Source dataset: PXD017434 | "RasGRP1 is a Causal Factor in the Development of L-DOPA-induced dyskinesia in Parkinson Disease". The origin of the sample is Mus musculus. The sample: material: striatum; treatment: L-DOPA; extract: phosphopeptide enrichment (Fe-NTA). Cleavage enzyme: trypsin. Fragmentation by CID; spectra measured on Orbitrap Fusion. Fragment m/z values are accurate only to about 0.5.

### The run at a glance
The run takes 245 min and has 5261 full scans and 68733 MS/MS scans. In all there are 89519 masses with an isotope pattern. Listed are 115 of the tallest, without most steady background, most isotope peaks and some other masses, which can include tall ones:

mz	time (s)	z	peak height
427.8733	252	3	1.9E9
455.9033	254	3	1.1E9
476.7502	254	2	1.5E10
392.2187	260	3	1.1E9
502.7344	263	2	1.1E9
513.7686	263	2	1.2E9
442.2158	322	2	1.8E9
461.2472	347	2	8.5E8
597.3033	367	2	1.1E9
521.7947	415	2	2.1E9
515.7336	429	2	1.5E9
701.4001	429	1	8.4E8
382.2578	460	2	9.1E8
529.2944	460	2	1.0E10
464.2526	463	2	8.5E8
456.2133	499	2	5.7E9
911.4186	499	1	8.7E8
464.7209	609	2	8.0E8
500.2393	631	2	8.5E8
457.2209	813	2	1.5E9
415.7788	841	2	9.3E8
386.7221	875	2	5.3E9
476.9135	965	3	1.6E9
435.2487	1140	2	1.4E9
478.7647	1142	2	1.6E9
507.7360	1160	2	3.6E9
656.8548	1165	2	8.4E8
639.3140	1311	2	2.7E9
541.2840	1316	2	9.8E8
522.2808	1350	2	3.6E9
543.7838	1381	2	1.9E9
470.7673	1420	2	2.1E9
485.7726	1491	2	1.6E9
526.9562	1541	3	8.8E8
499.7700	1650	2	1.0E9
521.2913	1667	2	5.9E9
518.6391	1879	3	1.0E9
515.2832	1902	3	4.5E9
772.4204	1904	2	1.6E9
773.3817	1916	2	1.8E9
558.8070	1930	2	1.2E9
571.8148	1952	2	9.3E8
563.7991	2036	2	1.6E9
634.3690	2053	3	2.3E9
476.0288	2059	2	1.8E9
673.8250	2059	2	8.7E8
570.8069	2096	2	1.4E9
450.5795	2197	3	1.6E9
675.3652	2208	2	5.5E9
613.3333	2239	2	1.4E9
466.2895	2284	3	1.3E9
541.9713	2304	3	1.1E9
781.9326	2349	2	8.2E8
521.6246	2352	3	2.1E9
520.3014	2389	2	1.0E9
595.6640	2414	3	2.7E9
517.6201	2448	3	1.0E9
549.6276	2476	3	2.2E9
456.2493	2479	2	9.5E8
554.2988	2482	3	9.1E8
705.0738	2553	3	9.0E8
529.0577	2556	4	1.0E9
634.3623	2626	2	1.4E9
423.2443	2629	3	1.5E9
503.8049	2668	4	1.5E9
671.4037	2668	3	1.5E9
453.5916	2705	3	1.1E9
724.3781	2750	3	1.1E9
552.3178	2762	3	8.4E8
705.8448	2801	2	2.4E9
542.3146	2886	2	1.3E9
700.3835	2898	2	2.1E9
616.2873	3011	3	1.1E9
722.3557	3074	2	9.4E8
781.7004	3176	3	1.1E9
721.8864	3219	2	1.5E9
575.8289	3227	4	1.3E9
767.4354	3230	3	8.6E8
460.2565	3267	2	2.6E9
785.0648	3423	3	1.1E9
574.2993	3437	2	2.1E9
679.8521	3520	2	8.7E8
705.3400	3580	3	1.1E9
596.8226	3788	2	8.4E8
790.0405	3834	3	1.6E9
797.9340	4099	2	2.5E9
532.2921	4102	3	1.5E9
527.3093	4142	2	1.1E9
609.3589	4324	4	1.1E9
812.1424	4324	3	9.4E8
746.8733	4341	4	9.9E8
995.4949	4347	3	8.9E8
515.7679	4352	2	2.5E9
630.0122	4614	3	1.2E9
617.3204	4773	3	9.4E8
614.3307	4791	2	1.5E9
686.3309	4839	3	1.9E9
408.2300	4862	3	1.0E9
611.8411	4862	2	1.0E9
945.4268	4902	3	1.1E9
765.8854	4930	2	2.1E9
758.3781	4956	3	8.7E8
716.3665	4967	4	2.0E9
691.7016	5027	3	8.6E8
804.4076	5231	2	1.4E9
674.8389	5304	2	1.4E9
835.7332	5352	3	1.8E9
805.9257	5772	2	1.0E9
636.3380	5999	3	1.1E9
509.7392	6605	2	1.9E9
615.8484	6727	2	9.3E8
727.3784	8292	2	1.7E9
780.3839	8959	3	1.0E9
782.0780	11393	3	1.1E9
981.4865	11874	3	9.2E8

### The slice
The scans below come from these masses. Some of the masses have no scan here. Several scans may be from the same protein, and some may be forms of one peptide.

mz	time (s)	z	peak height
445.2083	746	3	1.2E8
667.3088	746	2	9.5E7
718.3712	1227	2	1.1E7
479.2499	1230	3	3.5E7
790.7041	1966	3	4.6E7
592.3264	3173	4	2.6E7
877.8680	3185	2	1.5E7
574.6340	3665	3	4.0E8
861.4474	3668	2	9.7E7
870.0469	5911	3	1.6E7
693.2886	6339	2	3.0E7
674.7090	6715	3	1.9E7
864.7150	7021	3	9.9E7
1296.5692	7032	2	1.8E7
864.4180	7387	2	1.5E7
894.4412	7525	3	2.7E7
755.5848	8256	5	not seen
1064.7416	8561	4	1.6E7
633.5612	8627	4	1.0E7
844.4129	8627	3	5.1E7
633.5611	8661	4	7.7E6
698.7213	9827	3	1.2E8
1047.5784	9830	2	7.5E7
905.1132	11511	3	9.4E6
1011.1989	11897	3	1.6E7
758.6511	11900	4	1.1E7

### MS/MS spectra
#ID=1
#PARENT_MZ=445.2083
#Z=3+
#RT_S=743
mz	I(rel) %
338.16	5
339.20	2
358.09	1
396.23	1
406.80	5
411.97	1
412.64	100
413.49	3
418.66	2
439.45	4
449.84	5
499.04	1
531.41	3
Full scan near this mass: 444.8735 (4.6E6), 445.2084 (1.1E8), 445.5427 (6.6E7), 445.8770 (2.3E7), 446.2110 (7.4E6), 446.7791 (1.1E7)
Suggested sequence: (tmt)-EAERNS(ph)YR [99%]
Source protein: Ankyrin-2 (Ank2, Q8C8R3)
What each peak is: 338.16 y2 | 449.84 b6-98^2 | 412.64 p-98^3

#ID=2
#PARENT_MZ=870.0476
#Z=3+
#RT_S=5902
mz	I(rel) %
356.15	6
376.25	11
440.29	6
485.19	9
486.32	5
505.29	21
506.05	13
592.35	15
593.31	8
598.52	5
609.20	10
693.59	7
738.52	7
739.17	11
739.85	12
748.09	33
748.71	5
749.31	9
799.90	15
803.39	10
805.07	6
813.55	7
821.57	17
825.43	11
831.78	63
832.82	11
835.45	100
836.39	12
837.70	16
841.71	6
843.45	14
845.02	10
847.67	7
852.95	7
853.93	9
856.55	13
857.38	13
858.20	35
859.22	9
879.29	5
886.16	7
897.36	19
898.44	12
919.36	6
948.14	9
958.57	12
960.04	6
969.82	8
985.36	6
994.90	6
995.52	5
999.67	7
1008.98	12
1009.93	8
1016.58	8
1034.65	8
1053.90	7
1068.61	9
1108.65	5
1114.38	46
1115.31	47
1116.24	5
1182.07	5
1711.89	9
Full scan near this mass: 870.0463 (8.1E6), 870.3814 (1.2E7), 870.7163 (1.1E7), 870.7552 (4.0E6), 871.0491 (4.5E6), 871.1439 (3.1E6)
Suggested sequence: (tmt)-ES(ph)ESDQEPEEEIGM(ox)TSEK(tmt) [60%]; (tmt)-ESES(ph)DQEPEEEIGM(ox)TSEK(tmt) [40%]
Same sequence; the site is what is uncertain.
Source protein: Ankyrin-2 (Ank2, Q8C8R3)
What each peak is, taking the likeliest candidate: 376.25 y1 | 505.29 y2 | 592.35 y3 | 897.36 y6 | 748.09 y11^2 | 985.36 b6 | 1114.38 b7 | 799.90 b11^2 | 856.55 b12^2 | 958.57 b14^2 | 1008.98 b15^2 | 803.39 y12-18^2 | 960.04 b15-98^2 | 837.70 p-98^3 | 898.44 y6 iso1

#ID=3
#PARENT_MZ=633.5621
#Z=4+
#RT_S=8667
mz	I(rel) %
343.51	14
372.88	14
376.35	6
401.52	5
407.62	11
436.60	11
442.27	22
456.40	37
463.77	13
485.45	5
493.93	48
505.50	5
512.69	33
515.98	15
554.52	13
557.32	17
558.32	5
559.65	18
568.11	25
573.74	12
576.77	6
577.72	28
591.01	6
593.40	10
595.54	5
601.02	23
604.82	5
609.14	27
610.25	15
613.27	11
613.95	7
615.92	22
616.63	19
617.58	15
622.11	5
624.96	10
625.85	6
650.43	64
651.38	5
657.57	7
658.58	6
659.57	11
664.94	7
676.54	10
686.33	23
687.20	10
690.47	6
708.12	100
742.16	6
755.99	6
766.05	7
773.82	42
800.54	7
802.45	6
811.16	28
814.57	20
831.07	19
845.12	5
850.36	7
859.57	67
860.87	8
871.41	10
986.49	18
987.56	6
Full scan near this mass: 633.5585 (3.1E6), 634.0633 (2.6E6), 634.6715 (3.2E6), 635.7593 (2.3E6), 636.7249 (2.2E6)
Suggested sequence: (tmt)-IVDEQGDMDFQIS(ph)PDRK(tmt) [99%]
Source protein: Ankyrin-2 (Ank2, Q8C8R3)
What each peak is: 376.35 y1 | 372.88 y4^2 | 456.40 y5^2 | 512.69 y6^2 | 576.77 y7^2 | 650.43 y8^2 | 708.12 y9^2 | 773.82 y10^2 | 831.07 y11^2 | 554.52 y11^3 | 859.57 y12^2 | 442.27 b2 | 557.32 b3 | 686.33 b4 | 814.57 b5 | 871.41 b6 | 986.49 b7 | 493.93 b7^2 | 690.47 b10^2 | 811.16 b12^2 | 463.77 y6-98^2 | 609.14 p-98^4 | 558.32 b3 iso1 | 687.20 b4 iso1 | 987.56 b7 iso1

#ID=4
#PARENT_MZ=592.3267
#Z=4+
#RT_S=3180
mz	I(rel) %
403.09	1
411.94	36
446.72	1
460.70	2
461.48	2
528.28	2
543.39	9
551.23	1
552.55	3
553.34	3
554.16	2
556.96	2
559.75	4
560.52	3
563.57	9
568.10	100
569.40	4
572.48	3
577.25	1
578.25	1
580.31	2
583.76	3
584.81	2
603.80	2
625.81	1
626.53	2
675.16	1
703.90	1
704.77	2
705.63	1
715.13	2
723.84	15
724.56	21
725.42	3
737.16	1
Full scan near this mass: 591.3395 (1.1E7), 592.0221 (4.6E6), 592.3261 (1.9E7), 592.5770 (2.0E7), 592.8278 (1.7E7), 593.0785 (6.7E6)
Suggested sequence: (tmt)-TERHS(ph)PVFSGK(tmt)PEK(tmt) [70%]; (tmt)-T(ph)ERHSPVFSGK(tmt)PEK(tmt) [25%]
Same sequence; the site is what is uncertain.
Source protein: Ankyrin-2 (Ank2, Q8C8R3)
What each peak is, taking the likeliest candidate: 723.84 y9^2 | 411.94 b5-98^2 | 568.10 p-98^4

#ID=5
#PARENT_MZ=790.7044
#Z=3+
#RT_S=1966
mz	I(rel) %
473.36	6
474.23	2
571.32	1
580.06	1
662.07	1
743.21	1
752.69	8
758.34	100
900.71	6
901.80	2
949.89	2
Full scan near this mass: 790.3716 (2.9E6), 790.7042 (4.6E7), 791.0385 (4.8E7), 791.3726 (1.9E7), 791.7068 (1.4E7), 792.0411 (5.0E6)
Suggested sequence: (tmt)-GNS(ph)PSDESEERERDPK(tmt) [70%]; (tmt)-GNSPSDES(ph)EERERDPK(tmt) [10%]; (tmt)-GNSPS(ph)DESEERERDPK(tmt) [5%]
Same sequence; the site is what is uncertain.
Source protein: Astrotactin-1 (Astn1, Q61137)
What each peak is, taking the likeliest candidate: 473.36 y2 | 752.69 y10^2 | 900.71 b14-98^2 | 758.34 p-98^3 | 474.23 y2 iso1

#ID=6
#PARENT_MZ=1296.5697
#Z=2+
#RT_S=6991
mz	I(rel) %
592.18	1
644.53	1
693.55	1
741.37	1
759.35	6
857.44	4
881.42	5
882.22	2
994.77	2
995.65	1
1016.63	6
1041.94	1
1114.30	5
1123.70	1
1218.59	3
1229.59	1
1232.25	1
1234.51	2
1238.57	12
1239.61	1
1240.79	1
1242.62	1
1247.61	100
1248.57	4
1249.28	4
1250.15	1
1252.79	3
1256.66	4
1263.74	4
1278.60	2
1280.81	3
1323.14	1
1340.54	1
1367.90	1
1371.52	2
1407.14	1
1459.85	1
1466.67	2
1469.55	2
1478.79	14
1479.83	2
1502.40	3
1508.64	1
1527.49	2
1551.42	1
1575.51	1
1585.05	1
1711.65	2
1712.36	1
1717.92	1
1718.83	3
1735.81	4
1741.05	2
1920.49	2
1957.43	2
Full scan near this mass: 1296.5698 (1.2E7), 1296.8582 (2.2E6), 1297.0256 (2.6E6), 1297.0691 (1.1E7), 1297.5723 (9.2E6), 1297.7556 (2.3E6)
Suggested sequence: (tmt)-ES(ph)ESDQEPEEEIGMTSEK(tmt) [55%]; (tmt)-ESES(ph)DQEPEEEIGMTSEK(tmt) [45%]
Same sequence; the site is what is uncertain.
Source protein: Ankyrin-2 (Ank2, Q8C8R3)
What each peak is, taking the likeliest candidate: 881.42 y6 | 1252.79 y9 | 1478.79 y11 | 1735.81 y13 | 857.44 b5 | 1114.30 b7 | 1718.83 y13-17 | 759.35 b5-98 | 1016.63 b7-98 | 1242.62 b9-98 | 1371.52 b10-98 | 1247.61 p-98^2 | 1479.83 y11 iso1

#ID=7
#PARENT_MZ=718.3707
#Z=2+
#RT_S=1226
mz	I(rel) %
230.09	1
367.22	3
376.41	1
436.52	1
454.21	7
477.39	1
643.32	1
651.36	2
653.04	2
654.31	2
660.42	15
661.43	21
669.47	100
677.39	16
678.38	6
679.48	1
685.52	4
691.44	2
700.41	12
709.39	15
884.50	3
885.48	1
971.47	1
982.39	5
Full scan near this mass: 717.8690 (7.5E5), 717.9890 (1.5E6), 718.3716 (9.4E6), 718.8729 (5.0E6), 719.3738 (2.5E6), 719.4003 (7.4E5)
Suggested sequence: (tmt)-HSPGS(ph)PSTK(tmt) [95%]; (tmt)-HSPGSPS(ph)TK(tmt) [5%]
Same sequence; the site is what is uncertain.
Source protein: Ankyrin-2 (Ank2, Q8C8R3)
What each peak is, taking the likeliest candidate: 477.39 y2 | 661.43 y4 | 982.39 y7 | 367.22 b1 | 454.21 b2 | 884.50 y7-98 | 971.47 y8-98 | 677.39 b5-98 | 669.47 p-98^2 | 709.39 p-18^2 | 678.38 b5-98 iso1

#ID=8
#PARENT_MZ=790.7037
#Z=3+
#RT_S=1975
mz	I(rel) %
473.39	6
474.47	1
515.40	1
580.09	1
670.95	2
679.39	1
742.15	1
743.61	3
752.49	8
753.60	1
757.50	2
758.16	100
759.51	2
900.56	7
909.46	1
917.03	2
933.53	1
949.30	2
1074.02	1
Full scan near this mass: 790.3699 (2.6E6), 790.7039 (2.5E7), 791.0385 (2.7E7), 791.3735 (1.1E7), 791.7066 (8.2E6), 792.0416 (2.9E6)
Suggested sequence: (tmt)-GNS(ph)PSDESEERERDPK(tmt) [50%]; (tmt)-GNSPSDES(ph)EERERDPK(tmt) [20%]; (tmt)-GNSPS(ph)DESEERERDPK(tmt) [20%]
Same sequence; the site is what is uncertain.
Source protein: Astrotactin-1 (Astn1, Q61137)
What each peak is, taking the likeliest candidate: 473.39 y2 | 743.61 y10-18^2 | 900.56 b14-98^2 | 758.16 p-98^3 | 474.47 y2 iso1

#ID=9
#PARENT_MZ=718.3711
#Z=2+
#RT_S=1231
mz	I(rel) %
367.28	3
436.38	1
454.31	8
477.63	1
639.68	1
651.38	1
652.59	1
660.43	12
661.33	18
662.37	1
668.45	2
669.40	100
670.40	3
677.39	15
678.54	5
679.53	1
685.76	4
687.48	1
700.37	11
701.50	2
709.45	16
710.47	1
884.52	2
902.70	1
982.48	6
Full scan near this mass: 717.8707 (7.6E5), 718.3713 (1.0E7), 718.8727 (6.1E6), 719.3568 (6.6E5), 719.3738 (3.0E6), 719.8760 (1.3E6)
The same precursor as scan 7 and at about the same time. The peaks in common include that scan's b1, b2, y4 and y7.
Suggested sequence: (tmt)-HSPGS(ph)PSTK(tmt) [90%]; (tmt)-HSPGSPS(ph)TK(tmt) [5%]
Same sequence; the site is what is uncertain.
Source protein: Ankyrin-2 (Ank2, Q8C8R3)
What each peak is, taking the likeliest candidate: 661.33 y4 | 982.48 y7 | 367.28 b1 | 454.31 b2 | 884.52 y7-98 | 677.39 b5-98 | 669.40 p-98^2 | 709.45 p-18^2 | 662.37 y4 iso1 | 678.54 b5-98 iso1

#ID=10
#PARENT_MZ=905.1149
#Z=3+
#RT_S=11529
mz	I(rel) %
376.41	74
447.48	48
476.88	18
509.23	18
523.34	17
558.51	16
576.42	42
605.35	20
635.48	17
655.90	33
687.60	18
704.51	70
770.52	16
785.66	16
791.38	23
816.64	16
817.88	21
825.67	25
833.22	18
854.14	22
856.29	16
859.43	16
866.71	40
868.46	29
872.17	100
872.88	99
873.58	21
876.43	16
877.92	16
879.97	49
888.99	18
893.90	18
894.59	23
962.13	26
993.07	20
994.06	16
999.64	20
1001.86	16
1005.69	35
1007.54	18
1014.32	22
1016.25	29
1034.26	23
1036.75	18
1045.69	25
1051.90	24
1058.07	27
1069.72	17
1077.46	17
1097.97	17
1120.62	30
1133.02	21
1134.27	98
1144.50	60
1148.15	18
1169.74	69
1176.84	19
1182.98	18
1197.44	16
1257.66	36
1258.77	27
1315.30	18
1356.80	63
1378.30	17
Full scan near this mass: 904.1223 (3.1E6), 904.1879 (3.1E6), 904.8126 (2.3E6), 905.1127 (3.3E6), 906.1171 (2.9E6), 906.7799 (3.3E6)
Suggested sequence: (tmt)-ELEEEWVIVS(ph)DEEIQEAK(tmt) [99%]
Source protein: Ankyrin-2 (Ank2, Q8C8R3)
What each peak is: 376.41 y1 | 447.48 y2 | 576.42 y3 | 704.51 y4 | 785.66 y11^2 | 859.43 b5 | 1045.69 b6 | 1144.50 b7 | 1257.66 b8 | 1356.80 b9 | 1005.69 b14^2 | 1069.72 b15^2 | 1134.27 b16^2 | 1169.74 b17^2 | 558.51 y3-18 | 1120.62 b17-98^2 | 872.17 p-98^3 | 1258.77 b8 iso1

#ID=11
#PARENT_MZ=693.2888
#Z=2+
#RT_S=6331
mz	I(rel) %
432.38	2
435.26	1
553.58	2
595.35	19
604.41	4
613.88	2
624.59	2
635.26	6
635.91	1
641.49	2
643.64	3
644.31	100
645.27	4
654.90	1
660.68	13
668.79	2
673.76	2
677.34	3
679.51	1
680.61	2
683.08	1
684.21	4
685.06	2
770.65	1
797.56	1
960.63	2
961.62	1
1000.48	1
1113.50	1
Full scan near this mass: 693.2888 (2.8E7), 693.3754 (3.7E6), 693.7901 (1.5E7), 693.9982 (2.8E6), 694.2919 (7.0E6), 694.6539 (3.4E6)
Suggested sequence: (tmt)-SDS(ph)NAS(ph)FLR [70%]; (tmt)-S(ph)DSNAS(ph)FLR [15%]; (tmt)-S(ph)DS(ph)NASFLR [10%]
Same sequence; the site is what is uncertain.
Source protein: Ankyrin-2 (Ank2, Q8C8R3)
What each peak is, taking the likeliest candidate: 1000.48 b7-98 | 1113.50 b8-98 | 644.31 p-98^2 | 684.21 p-18^2

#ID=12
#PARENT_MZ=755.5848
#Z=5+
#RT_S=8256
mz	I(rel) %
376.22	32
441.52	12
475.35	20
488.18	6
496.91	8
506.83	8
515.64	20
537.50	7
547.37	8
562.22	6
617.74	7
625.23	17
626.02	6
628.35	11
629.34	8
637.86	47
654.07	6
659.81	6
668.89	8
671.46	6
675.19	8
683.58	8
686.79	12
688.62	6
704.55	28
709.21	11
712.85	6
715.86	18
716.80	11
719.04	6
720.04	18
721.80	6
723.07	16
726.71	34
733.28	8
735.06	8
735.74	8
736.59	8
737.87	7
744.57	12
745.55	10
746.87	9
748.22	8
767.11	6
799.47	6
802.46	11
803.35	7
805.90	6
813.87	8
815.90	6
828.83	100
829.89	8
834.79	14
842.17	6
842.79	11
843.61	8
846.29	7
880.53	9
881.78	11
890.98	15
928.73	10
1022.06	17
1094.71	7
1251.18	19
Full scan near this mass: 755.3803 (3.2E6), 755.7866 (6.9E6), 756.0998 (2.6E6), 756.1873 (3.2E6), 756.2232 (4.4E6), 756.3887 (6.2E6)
Suggested sequence: (tmt)-TQSESETQESLT(ph)PSEVTK(tmt)PFPPSDASVK(tmt) [50%]; (tmt)-TQSESETQES(ph)LTPSEVTK(tmt)PFPPSDASVK(tmt) [15%]; (tmt)-TQSESETQESLTPS(ph)EVTK(tmt)PFPPSDASVK(tmt) [10%]; something unlisted [25%]
Same sequence; the site is what is uncertain.
Source protein: Ankyrin-2 (Ank2, Q8C8R3), if the peptide is right
What each peak is, taking the likeliest candidate: 376.22 y1 | 475.35 y2 | 562.22 y3 | 748.22 y5 | 842.79 y19^3 | 675.19 b4 | 496.91 b7^2 | 668.89 b10^2 | 1022.06 b16^2 | 1251.18 b18^2

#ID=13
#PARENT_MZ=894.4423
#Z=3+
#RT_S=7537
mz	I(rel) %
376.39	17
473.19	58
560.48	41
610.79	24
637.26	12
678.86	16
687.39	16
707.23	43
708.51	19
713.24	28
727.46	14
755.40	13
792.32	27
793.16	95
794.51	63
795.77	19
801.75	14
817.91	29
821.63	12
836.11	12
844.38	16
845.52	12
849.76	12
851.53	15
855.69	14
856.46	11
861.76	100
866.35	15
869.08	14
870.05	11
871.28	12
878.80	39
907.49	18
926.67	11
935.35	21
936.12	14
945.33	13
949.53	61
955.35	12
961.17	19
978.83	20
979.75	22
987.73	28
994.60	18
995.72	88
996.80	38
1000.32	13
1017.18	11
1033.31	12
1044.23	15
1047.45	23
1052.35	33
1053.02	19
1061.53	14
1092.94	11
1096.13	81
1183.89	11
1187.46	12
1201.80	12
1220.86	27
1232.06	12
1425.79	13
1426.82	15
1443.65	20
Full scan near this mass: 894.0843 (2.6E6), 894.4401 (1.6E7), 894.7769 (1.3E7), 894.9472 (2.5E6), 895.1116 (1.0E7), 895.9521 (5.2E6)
Suggested sequence: (tmt)-HEGLAET(ph)PETSPESLSFSPK(tmt) [90%]; (tmt)-HEGLAETPETS(ph)PESLSFSPK(tmt) [5%]
Same sequence; the site is what is uncertain.
Source protein: Ankyrin-2 (Ank2, Q8C8R3)
What each peak is, taking the likeliest candidate: 376.39 y1 | 473.19 y2 | 560.48 y3 | 707.23 y4 | 794.51 y5 | 907.49 y6 | 994.60 y7 | 1220.86 y9 | 817.91 y13^2 | 866.35 b6 | 1047.45 b7 | 637.26 b9^2 | 844.38 b13^2 | 1061.53 b17^2 | 949.53 b7-98 | 678.86 b10-18^2 | 1443.65 b11-18 | 878.80 b14-18^2 | 1096.13 b18-18^2 | 861.76 p-98^3

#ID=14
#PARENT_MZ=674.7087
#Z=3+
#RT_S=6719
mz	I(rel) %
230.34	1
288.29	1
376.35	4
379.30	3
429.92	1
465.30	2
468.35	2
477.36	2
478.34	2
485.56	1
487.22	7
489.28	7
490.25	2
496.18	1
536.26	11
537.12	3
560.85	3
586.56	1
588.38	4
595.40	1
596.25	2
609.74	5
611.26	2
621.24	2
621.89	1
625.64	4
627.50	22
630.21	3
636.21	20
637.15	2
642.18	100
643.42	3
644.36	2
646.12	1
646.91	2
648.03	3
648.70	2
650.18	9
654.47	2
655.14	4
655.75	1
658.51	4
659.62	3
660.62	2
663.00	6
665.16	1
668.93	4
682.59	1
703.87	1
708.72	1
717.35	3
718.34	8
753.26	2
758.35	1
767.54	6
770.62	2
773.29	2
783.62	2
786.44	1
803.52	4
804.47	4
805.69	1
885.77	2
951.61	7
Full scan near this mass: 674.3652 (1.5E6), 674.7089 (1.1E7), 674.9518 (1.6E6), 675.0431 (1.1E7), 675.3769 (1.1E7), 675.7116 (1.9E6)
Suggested sequence: (tmt)-K(tmt)TS(ph)TDFSEVIK(tmt) [70%]; (tmt)-K(tmt)T(ph)STDFSEVIK(tmt) [20%]; (tmt)-K(tmt)TST(ph)DFSEVIK(tmt) [10%]
Same sequence; the site is what is uncertain.
Source protein: Ankyrin-2 (Ank2, Q8C8R3)
What each peak is, taking the likeliest candidate: 376.35 y1 | 489.28 y2 | 588.38 y3 | 717.35 y4 | 804.47 y5 | 951.61 y6 | 536.26 b5^2 | 609.74 b6^2 | 767.54 b9^2 | 379.30 b3-98^2 | 487.22 b5-98^2 | 560.85 b6-98^2 | 642.18 p-98^3 | 490.25 y2 iso1

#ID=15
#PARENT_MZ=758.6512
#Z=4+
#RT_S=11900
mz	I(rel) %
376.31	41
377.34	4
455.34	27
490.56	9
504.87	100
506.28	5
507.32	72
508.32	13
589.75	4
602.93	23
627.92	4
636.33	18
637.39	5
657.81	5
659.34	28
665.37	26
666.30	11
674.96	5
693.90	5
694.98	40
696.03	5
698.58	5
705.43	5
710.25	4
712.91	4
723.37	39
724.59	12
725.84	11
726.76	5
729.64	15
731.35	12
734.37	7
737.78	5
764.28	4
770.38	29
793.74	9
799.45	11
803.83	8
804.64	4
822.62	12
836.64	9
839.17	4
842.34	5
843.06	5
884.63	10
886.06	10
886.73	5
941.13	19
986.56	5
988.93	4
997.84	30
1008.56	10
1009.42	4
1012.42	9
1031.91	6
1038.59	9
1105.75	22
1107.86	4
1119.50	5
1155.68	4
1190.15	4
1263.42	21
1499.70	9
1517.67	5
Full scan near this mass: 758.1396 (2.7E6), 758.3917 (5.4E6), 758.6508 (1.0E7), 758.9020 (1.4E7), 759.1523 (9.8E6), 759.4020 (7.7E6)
Suggested sequence: (tmt)-SHLVNEVPVLAS(ph)PDLLSEVSEMK(tmt) [99%]
Source protein: Ankyrin-2 (Ank2, Q8C8R3)
What each peak is: 376.31 y1 | 507.32 y2 | 636.33 y3 | 723.37 y4 | 1038.59 y7 | 822.62 y12^2 | 1012.42 y16^2 | 455.34 b6^2 | 1008.56 b7 | 504.87 b7^2 | 602.93 b9^2 | 659.34 b10^2 | 694.98 b11^2 | 884.63 b14^2 | 941.13 b15^2 | 997.84 b16^2 | 1263.42 b21^2 | 705.43 y4-18 | 729.64 b12-98^2 | 1105.75 b18^2 or b8 | 377.34 y1 iso1 | 508.32 y2 iso1 | 637.39 y3 iso1 | 1009.42 b7 iso1

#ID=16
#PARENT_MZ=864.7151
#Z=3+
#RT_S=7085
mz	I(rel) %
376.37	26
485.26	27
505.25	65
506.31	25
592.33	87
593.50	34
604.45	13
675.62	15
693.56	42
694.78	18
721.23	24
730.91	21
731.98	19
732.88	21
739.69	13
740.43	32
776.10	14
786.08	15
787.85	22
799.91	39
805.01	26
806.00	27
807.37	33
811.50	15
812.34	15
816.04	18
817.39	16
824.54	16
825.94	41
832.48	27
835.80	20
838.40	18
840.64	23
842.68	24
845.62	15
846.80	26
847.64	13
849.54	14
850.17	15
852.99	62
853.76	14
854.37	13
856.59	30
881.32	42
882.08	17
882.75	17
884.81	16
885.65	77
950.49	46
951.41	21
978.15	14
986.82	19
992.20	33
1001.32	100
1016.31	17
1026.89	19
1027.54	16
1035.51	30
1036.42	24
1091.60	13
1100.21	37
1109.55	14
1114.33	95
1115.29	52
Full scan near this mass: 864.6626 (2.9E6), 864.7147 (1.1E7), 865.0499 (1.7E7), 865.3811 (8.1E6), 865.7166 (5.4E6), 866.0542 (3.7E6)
Suggested sequence: (tmt)-ESES(ph)DQEPEEEIGMTSEK(tmt) [45%]; (tmt)-ES(ph)ESDQEPEEEIGMTSEK(tmt) [45%]
Same sequence; the site is what is uncertain.
Source protein: Ankyrin-2 (Ank2, Q8C8R3)
What each peak is, taking the likeliest candidate: 376.37 y1 | 505.25 y2 | 592.33 y3 | 693.56 y4 | 824.54 y5 | 881.32 y6 | 1114.33 b7 | 799.91 b11^2 | 856.59 b12^2 | 884.81 b13^2 | 950.49 b14^2 | 1001.32 b15^2 | 1016.31 b7-98 | 835.80 b13-98^2 | 807.37 b12-98^2 or y5-17 | 506.31 y2 iso1 | 593.50 y3 iso1 | 1115.29 b7 iso1

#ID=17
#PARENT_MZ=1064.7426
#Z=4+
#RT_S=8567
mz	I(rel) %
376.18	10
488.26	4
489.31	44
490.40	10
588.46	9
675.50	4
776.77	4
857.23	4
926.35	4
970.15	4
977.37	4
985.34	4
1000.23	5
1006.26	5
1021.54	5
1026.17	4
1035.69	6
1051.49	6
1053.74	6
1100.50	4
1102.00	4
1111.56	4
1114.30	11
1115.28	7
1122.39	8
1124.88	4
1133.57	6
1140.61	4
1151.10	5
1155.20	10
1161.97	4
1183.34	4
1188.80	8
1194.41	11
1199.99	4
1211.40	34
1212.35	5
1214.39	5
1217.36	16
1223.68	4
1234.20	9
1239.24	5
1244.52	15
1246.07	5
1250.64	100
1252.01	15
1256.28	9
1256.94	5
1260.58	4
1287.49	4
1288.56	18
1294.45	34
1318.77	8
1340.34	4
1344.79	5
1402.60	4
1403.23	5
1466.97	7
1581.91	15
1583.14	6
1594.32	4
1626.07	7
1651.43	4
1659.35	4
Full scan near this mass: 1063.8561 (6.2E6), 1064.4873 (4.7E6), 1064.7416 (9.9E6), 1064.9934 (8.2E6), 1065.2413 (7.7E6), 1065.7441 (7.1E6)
Suggested sequence: (tmt)-ES(ph)ESDQEPEEEIGMTSEK(tmt)NDETESTETSVLK(tmt) via the M+1 peak [45%]; (tmt)-ESES(ph)DQEPEEEIGMTSEK(tmt)NDETESTETSVLK(tmt) via the M+1 peak [40%]; (tmt)-ES(ph)ESDQEPEEEIGMTSEK(tmt)N(deam)DETESTETSVLK(tmt) [5%]
Source protein: Ankyrin-2 (Ank2, Q8C8R3)
What each peak is, taking the likeliest candidate: 376.18 y1 | 489.31 y2 | 588.46 y3 | 675.50 y4 | 857.23 b5 | 985.34 b6 | 1114.30 b7 | 1211.40 b8 | 1340.34 b9 | 1287.49 b18^2 | 1581.91 b23^2 | 1194.41 b8-17 | 490.40 y2 iso1 | 1115.28 b7 iso1 | 1212.35 b8 iso1

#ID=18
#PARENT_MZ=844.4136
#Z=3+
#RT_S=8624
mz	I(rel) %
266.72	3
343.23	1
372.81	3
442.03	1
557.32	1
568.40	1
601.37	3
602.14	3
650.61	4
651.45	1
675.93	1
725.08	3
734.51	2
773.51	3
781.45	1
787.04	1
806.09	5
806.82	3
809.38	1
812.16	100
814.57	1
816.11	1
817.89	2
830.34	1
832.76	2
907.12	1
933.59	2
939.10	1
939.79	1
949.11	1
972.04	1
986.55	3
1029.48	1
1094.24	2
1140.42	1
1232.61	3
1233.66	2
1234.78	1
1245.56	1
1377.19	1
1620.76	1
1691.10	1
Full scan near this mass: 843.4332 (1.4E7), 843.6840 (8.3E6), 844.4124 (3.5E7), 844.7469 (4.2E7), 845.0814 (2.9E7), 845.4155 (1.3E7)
Same neutral mass as scan 3, at another charge. Recurring here: that scan's b7, y4^2, y8^2 and y10^2.
Suggested sequence: (tmt)-IVDEQGDMDFQIS(ph)PDRK(tmt) [99%]
Source protein: Ankyrin-2 (Ank2, Q8C8R3)
What each peak is: 266.72 y2^2 | 372.81 y4^2 | 650.61 y8^2 | 773.51 y10^2 | 986.55 b7 | 1232.61 b9 | 601.37 y8-98^2 | 812.16 p-98^3 | 1233.66 b9 iso1

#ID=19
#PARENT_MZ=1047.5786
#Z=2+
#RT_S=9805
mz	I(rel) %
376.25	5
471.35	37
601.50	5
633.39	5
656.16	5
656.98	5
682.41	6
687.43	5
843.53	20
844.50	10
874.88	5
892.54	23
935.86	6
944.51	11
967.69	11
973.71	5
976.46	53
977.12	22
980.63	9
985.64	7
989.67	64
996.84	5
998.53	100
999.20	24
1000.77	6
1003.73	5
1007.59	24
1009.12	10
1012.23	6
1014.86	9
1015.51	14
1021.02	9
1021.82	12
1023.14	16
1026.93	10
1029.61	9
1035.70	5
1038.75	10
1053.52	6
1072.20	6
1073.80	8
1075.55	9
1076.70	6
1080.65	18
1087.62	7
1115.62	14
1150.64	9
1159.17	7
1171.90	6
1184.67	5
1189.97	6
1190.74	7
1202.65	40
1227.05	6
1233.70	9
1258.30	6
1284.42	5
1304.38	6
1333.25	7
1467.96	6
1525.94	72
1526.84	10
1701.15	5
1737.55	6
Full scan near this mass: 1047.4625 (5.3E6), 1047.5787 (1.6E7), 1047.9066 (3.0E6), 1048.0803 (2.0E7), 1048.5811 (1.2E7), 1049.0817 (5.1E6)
Suggested sequence: (tmt)-ATS(ph)PLIEETPIGSIK(tmt) [90%]; (tmt)-AT(ph)SPLIEETPIGSIK(tmt) [10%]
Same sequence; the site is what is uncertain.
Source protein: Ankyrin-2 (Ank2, Q8C8R3)
What each peak is, taking the likeliest candidate: 376.25 y1 | 633.39 y4 | 843.53 y6 | 944.51 y7 | 1073.80 y8 | 1202.65 y9 | 1525.94 y12 | 892.54 b6 | 1150.64 b8 | 1184.67 y9-18 | 1233.70 b9-18 | 471.35 b3-98 or y2-18 | 998.53 p-98^2 | 1038.75 p-18^2 | 844.50 y6 iso1 | 1526.84 y12 iso1

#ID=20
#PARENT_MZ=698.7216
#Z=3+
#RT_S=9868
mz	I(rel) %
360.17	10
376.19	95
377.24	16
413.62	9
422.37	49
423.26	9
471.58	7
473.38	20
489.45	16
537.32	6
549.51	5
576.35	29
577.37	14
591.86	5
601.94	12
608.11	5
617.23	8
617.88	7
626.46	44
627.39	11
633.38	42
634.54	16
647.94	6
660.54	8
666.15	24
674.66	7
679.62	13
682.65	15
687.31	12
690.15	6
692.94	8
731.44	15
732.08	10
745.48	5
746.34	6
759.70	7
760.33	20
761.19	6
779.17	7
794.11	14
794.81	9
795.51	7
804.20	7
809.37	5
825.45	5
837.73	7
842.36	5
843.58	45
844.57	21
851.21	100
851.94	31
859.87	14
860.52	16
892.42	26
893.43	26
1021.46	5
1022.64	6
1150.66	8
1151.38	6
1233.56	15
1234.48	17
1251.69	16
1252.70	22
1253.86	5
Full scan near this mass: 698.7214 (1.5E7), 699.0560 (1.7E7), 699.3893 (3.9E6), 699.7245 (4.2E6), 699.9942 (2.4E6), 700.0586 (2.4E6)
Same neutral mass as scan 19, at another charge. The peaks in common include that scan's b6, b8, y1, y4 and y6.
Suggested sequence: (tmt)-ATS(ph)PLIEETPIGSIK(tmt) [85%]; (tmt)-AT(ph)SPLIEETPIGSIK(tmt) [15%]
Same sequence; the site is what is uncertain.
Source protein: Ankyrin-2 (Ank2, Q8C8R3)
What each peak is, taking the likeliest candidate: 376.19 y1 | 489.45 y2 | 576.35 y3 | 633.38 y4 | 746.34 y5 | 843.58 y6 | 422.37 y6^2 | 537.32 y8^2 | 601.94 y9^2 | 779.17 b5 | 892.42 b6 | 1021.46 b7 | 1150.66 b8 | 1251.69 b9 | 626.46 b9^2 | 731.44 b11^2 | 760.33 b12^2 | 859.87 b14^2 | 825.45 y6-18 | 1233.56 b9-18 | 617.23 b9-18^2 | 682.65 b11-98^2 | 851.21 b14-18^2 | 692.94 p-18^3 | 377.24 y1 iso1 | 634.54 y4 iso1 | 844.57 y6 iso1

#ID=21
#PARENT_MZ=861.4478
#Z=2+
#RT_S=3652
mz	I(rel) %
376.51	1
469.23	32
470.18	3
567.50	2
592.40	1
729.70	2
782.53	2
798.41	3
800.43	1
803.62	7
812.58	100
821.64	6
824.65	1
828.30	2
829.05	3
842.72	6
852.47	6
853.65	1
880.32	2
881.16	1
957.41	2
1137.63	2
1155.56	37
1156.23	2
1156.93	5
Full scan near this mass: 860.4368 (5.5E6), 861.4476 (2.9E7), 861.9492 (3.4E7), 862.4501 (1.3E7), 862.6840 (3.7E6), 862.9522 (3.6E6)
Suggested sequence: (tmt)-VGT(ph)PTDIHSEK(tmt) [98%]
Source protein: Ankyrin-2 (Ank2, Q8C8R3)
What each peak is: 592.40 y3 | 842.72 y5 | 1155.56 y8 | 567.50 b3 | 880.32 b6 | 824.65 y5-18 | 1137.63 y8-18 | 469.23 b3-98 | 782.53 b6-98 | 812.58 p-98^2 | 470.18 b3-98 iso1 | 881.16 b6 iso1

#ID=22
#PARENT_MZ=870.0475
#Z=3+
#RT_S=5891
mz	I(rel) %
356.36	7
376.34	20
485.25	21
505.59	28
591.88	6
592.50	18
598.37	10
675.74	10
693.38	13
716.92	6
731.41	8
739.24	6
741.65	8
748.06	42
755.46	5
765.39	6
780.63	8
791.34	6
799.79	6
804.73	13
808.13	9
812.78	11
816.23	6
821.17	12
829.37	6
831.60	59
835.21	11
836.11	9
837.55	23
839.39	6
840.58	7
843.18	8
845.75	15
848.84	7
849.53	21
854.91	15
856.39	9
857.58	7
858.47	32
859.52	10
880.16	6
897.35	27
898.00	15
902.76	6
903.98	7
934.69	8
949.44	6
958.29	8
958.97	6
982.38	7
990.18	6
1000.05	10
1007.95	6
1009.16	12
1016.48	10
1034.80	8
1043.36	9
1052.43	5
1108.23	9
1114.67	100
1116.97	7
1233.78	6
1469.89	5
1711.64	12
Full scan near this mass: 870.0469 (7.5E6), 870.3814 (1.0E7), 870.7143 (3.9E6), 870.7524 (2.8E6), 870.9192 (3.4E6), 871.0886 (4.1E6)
Suggested sequence: (tmt)-ES(ph)ESDQEPEEEIGM(ox)TSEK(tmt) [60%]; (tmt)-ESES(ph)DQEPEEEIGM(ox)TSEK(tmt) [35%]
Same sequence; the site is what is uncertain.
Source protein: Ankyrin-2 (Ank2, Q8C8R3)
What each peak is, taking the likeliest candidate: 376.34 y1 | 592.50 y3 | 693.38 y4 | 840.58 y5 | 897.35 y6 | 748.06 y11^2 | 812.78 y12^2 | 1114.67 b7 | 799.79 b11^2 | 1711.64 b12 | 856.39 b12^2 | 958.29 b14^2 | 1009.16 b15^2 | 1052.43 b16^2 | 839.39 b5-18 | 1016.48 b7-98 | 949.44 b14-18^2 | 1000.05 b15-18^2 | 1043.36 b16-18^2 | 1108.23 b17-18^2 | 829.37 a5 | 837.55 p-98^3

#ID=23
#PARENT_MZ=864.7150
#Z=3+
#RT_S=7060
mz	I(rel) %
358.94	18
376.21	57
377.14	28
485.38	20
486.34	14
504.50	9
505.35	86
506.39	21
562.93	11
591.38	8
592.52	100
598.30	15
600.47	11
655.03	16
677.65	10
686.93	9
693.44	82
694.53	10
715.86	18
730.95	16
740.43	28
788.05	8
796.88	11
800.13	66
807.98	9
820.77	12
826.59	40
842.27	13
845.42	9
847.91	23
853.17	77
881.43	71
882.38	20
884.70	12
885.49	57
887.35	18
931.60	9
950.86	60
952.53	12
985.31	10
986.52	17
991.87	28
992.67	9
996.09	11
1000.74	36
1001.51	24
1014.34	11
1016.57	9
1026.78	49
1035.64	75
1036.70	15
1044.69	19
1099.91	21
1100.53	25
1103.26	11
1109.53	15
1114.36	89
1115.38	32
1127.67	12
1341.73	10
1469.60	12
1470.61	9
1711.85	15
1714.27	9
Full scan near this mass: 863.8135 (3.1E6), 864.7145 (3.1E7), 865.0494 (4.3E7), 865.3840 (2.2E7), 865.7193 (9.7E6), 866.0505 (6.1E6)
Suggested sequence: (tmt)-ES(ph)ESDQEPEEEIGMTSEK(tmt) [50%]; (tmt)-ESES(ph)DQEPEEEIGMTSEK(tmt) [45%]
Same sequence; the site is what is uncertain.
Source protein: Ankyrin-2 (Ank2, Q8C8R3)
What each peak is, taking the likeliest candidate: 376.21 y1 | 505.35 y2 | 592.52 y3 | 693.44 y4 | 881.43 y6 | 985.31 b6 | 1114.36 b7 | 1469.60 b10 | 800.13 b11^2 | 884.70 b13^2 | 950.86 b14^2 | 1000.74 b15^2 | 1044.69 b16^2 | 730.95 y11-18^2 | 887.35 b6-98 | 991.87 b15-18^2 | 1035.64 b16-18^2 | 1099.91 b17-18^2 | 506.39 y2 iso1 | 694.53 y4 iso1 | 882.38 y6 iso1 | 1115.38 b7 iso1 | 1470.61 b10 iso1

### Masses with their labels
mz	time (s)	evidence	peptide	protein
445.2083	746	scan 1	(tmt)-EAERNS(ph)YR	Ank2
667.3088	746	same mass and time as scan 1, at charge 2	(tmt)-EAERNS(ph)YR	Ank2
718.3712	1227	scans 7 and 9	(tmt)-HSPGS(ph)PSTK(tmt) (site uncertain)	Ank2
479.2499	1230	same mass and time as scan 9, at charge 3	(tmt)-HSPGS(ph)PSTK(tmt) (site uncertain)	Ank2
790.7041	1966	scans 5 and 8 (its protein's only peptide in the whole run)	(tmt)-GNS(ph)PSDESEERERDPK(tmt) (site uncertain)	Astn1 (rests on one peptide)
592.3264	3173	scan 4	(tmt)-TERHS(ph)PVFSGK(tmt)PEK(tmt) (site uncertain)	Ank2
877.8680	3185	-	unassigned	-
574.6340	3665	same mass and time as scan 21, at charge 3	(tmt)-VGT(ph)PTDIHSEK(tmt)	Ank2
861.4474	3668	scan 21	(tmt)-VGT(ph)PTDIHSEK(tmt)	Ank2
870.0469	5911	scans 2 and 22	(tmt)-ES(ph)ESDQEPEEEIGM(ox)TSEK(tmt) (site uncertain)	Ank2
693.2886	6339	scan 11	(tmt)-SDS(ph)NAS(ph)FLR (site uncertain)	Ank2
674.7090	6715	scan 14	(tmt)-K(tmt)TS(ph)TDFSEVIK(tmt) (site uncertain)	Ank2
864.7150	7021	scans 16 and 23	(tmt)-ES(ph)ESDQEPEEEIGMTSEK(tmt) (site uncertain)	Ank2
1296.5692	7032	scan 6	(tmt)-ES(ph)ESDQEPEEEIGMTSEK(tmt) (site uncertain)	Ank2
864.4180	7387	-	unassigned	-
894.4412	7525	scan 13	(tmt)-HEGLAET(ph)PETSPESLSFSPK(tmt) (site uncertain)	Ank2
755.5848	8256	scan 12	(tmt)-TQSESETQESLT(ph)PSEVTK(tmt)PFPPSDASVK(tmt) (only a guess)	Ank2, if the peptide is right
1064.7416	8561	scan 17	(tmt)-ES(ph)ESDQEPEEEIGMTSEK(tmt)NDETESTETSVLK(tmt) via the M+1 peak (modification uncertain)	Ank2
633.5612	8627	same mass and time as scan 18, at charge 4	(tmt)-IVDEQGDMDFQIS(ph)PDRK(tmt)	Ank2
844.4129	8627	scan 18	(tmt)-IVDEQGDMDFQIS(ph)PDRK(tmt)	Ank2
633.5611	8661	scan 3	(tmt)-IVDEQGDMDFQIS(ph)PDRK(tmt)	Ank2
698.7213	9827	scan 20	(tmt)-ATS(ph)PLIEETPIGSIK(tmt) (site uncertain)	Ank2
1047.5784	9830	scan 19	(tmt)-ATS(ph)PLIEETPIGSIK(tmt) (site uncertain)	Ank2
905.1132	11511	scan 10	(tmt)-ELEEEWVIVS(ph)DEEIQEAK(tmt)	Ank2
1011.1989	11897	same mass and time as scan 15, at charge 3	(tmt)-SHLVNEVPVLAS(ph)PDLLSEVSEMK(tmt)	Ank2
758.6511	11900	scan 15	(tmt)-SHLVNEVPVLAS(ph)PDLLSEVSEMK(tmt)	Ank2

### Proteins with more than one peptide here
- Scans 1, 2, 3, 4, 6, 7, 9, 10, 11, 13, 14, 15, 16, 17, 18, 19, 20, 21, 22 and 23: 13 peptides of Ankyrin-2 (Ank2, Q8C8R3). These scans cover residues 29-37, 939-946, 1425-1478, 1553-1570, 1720-1734, 1824-1846, 2078-2104, 2196-2215 and 2230-2240 of its 3898 residues. Scan 12 may belong here too.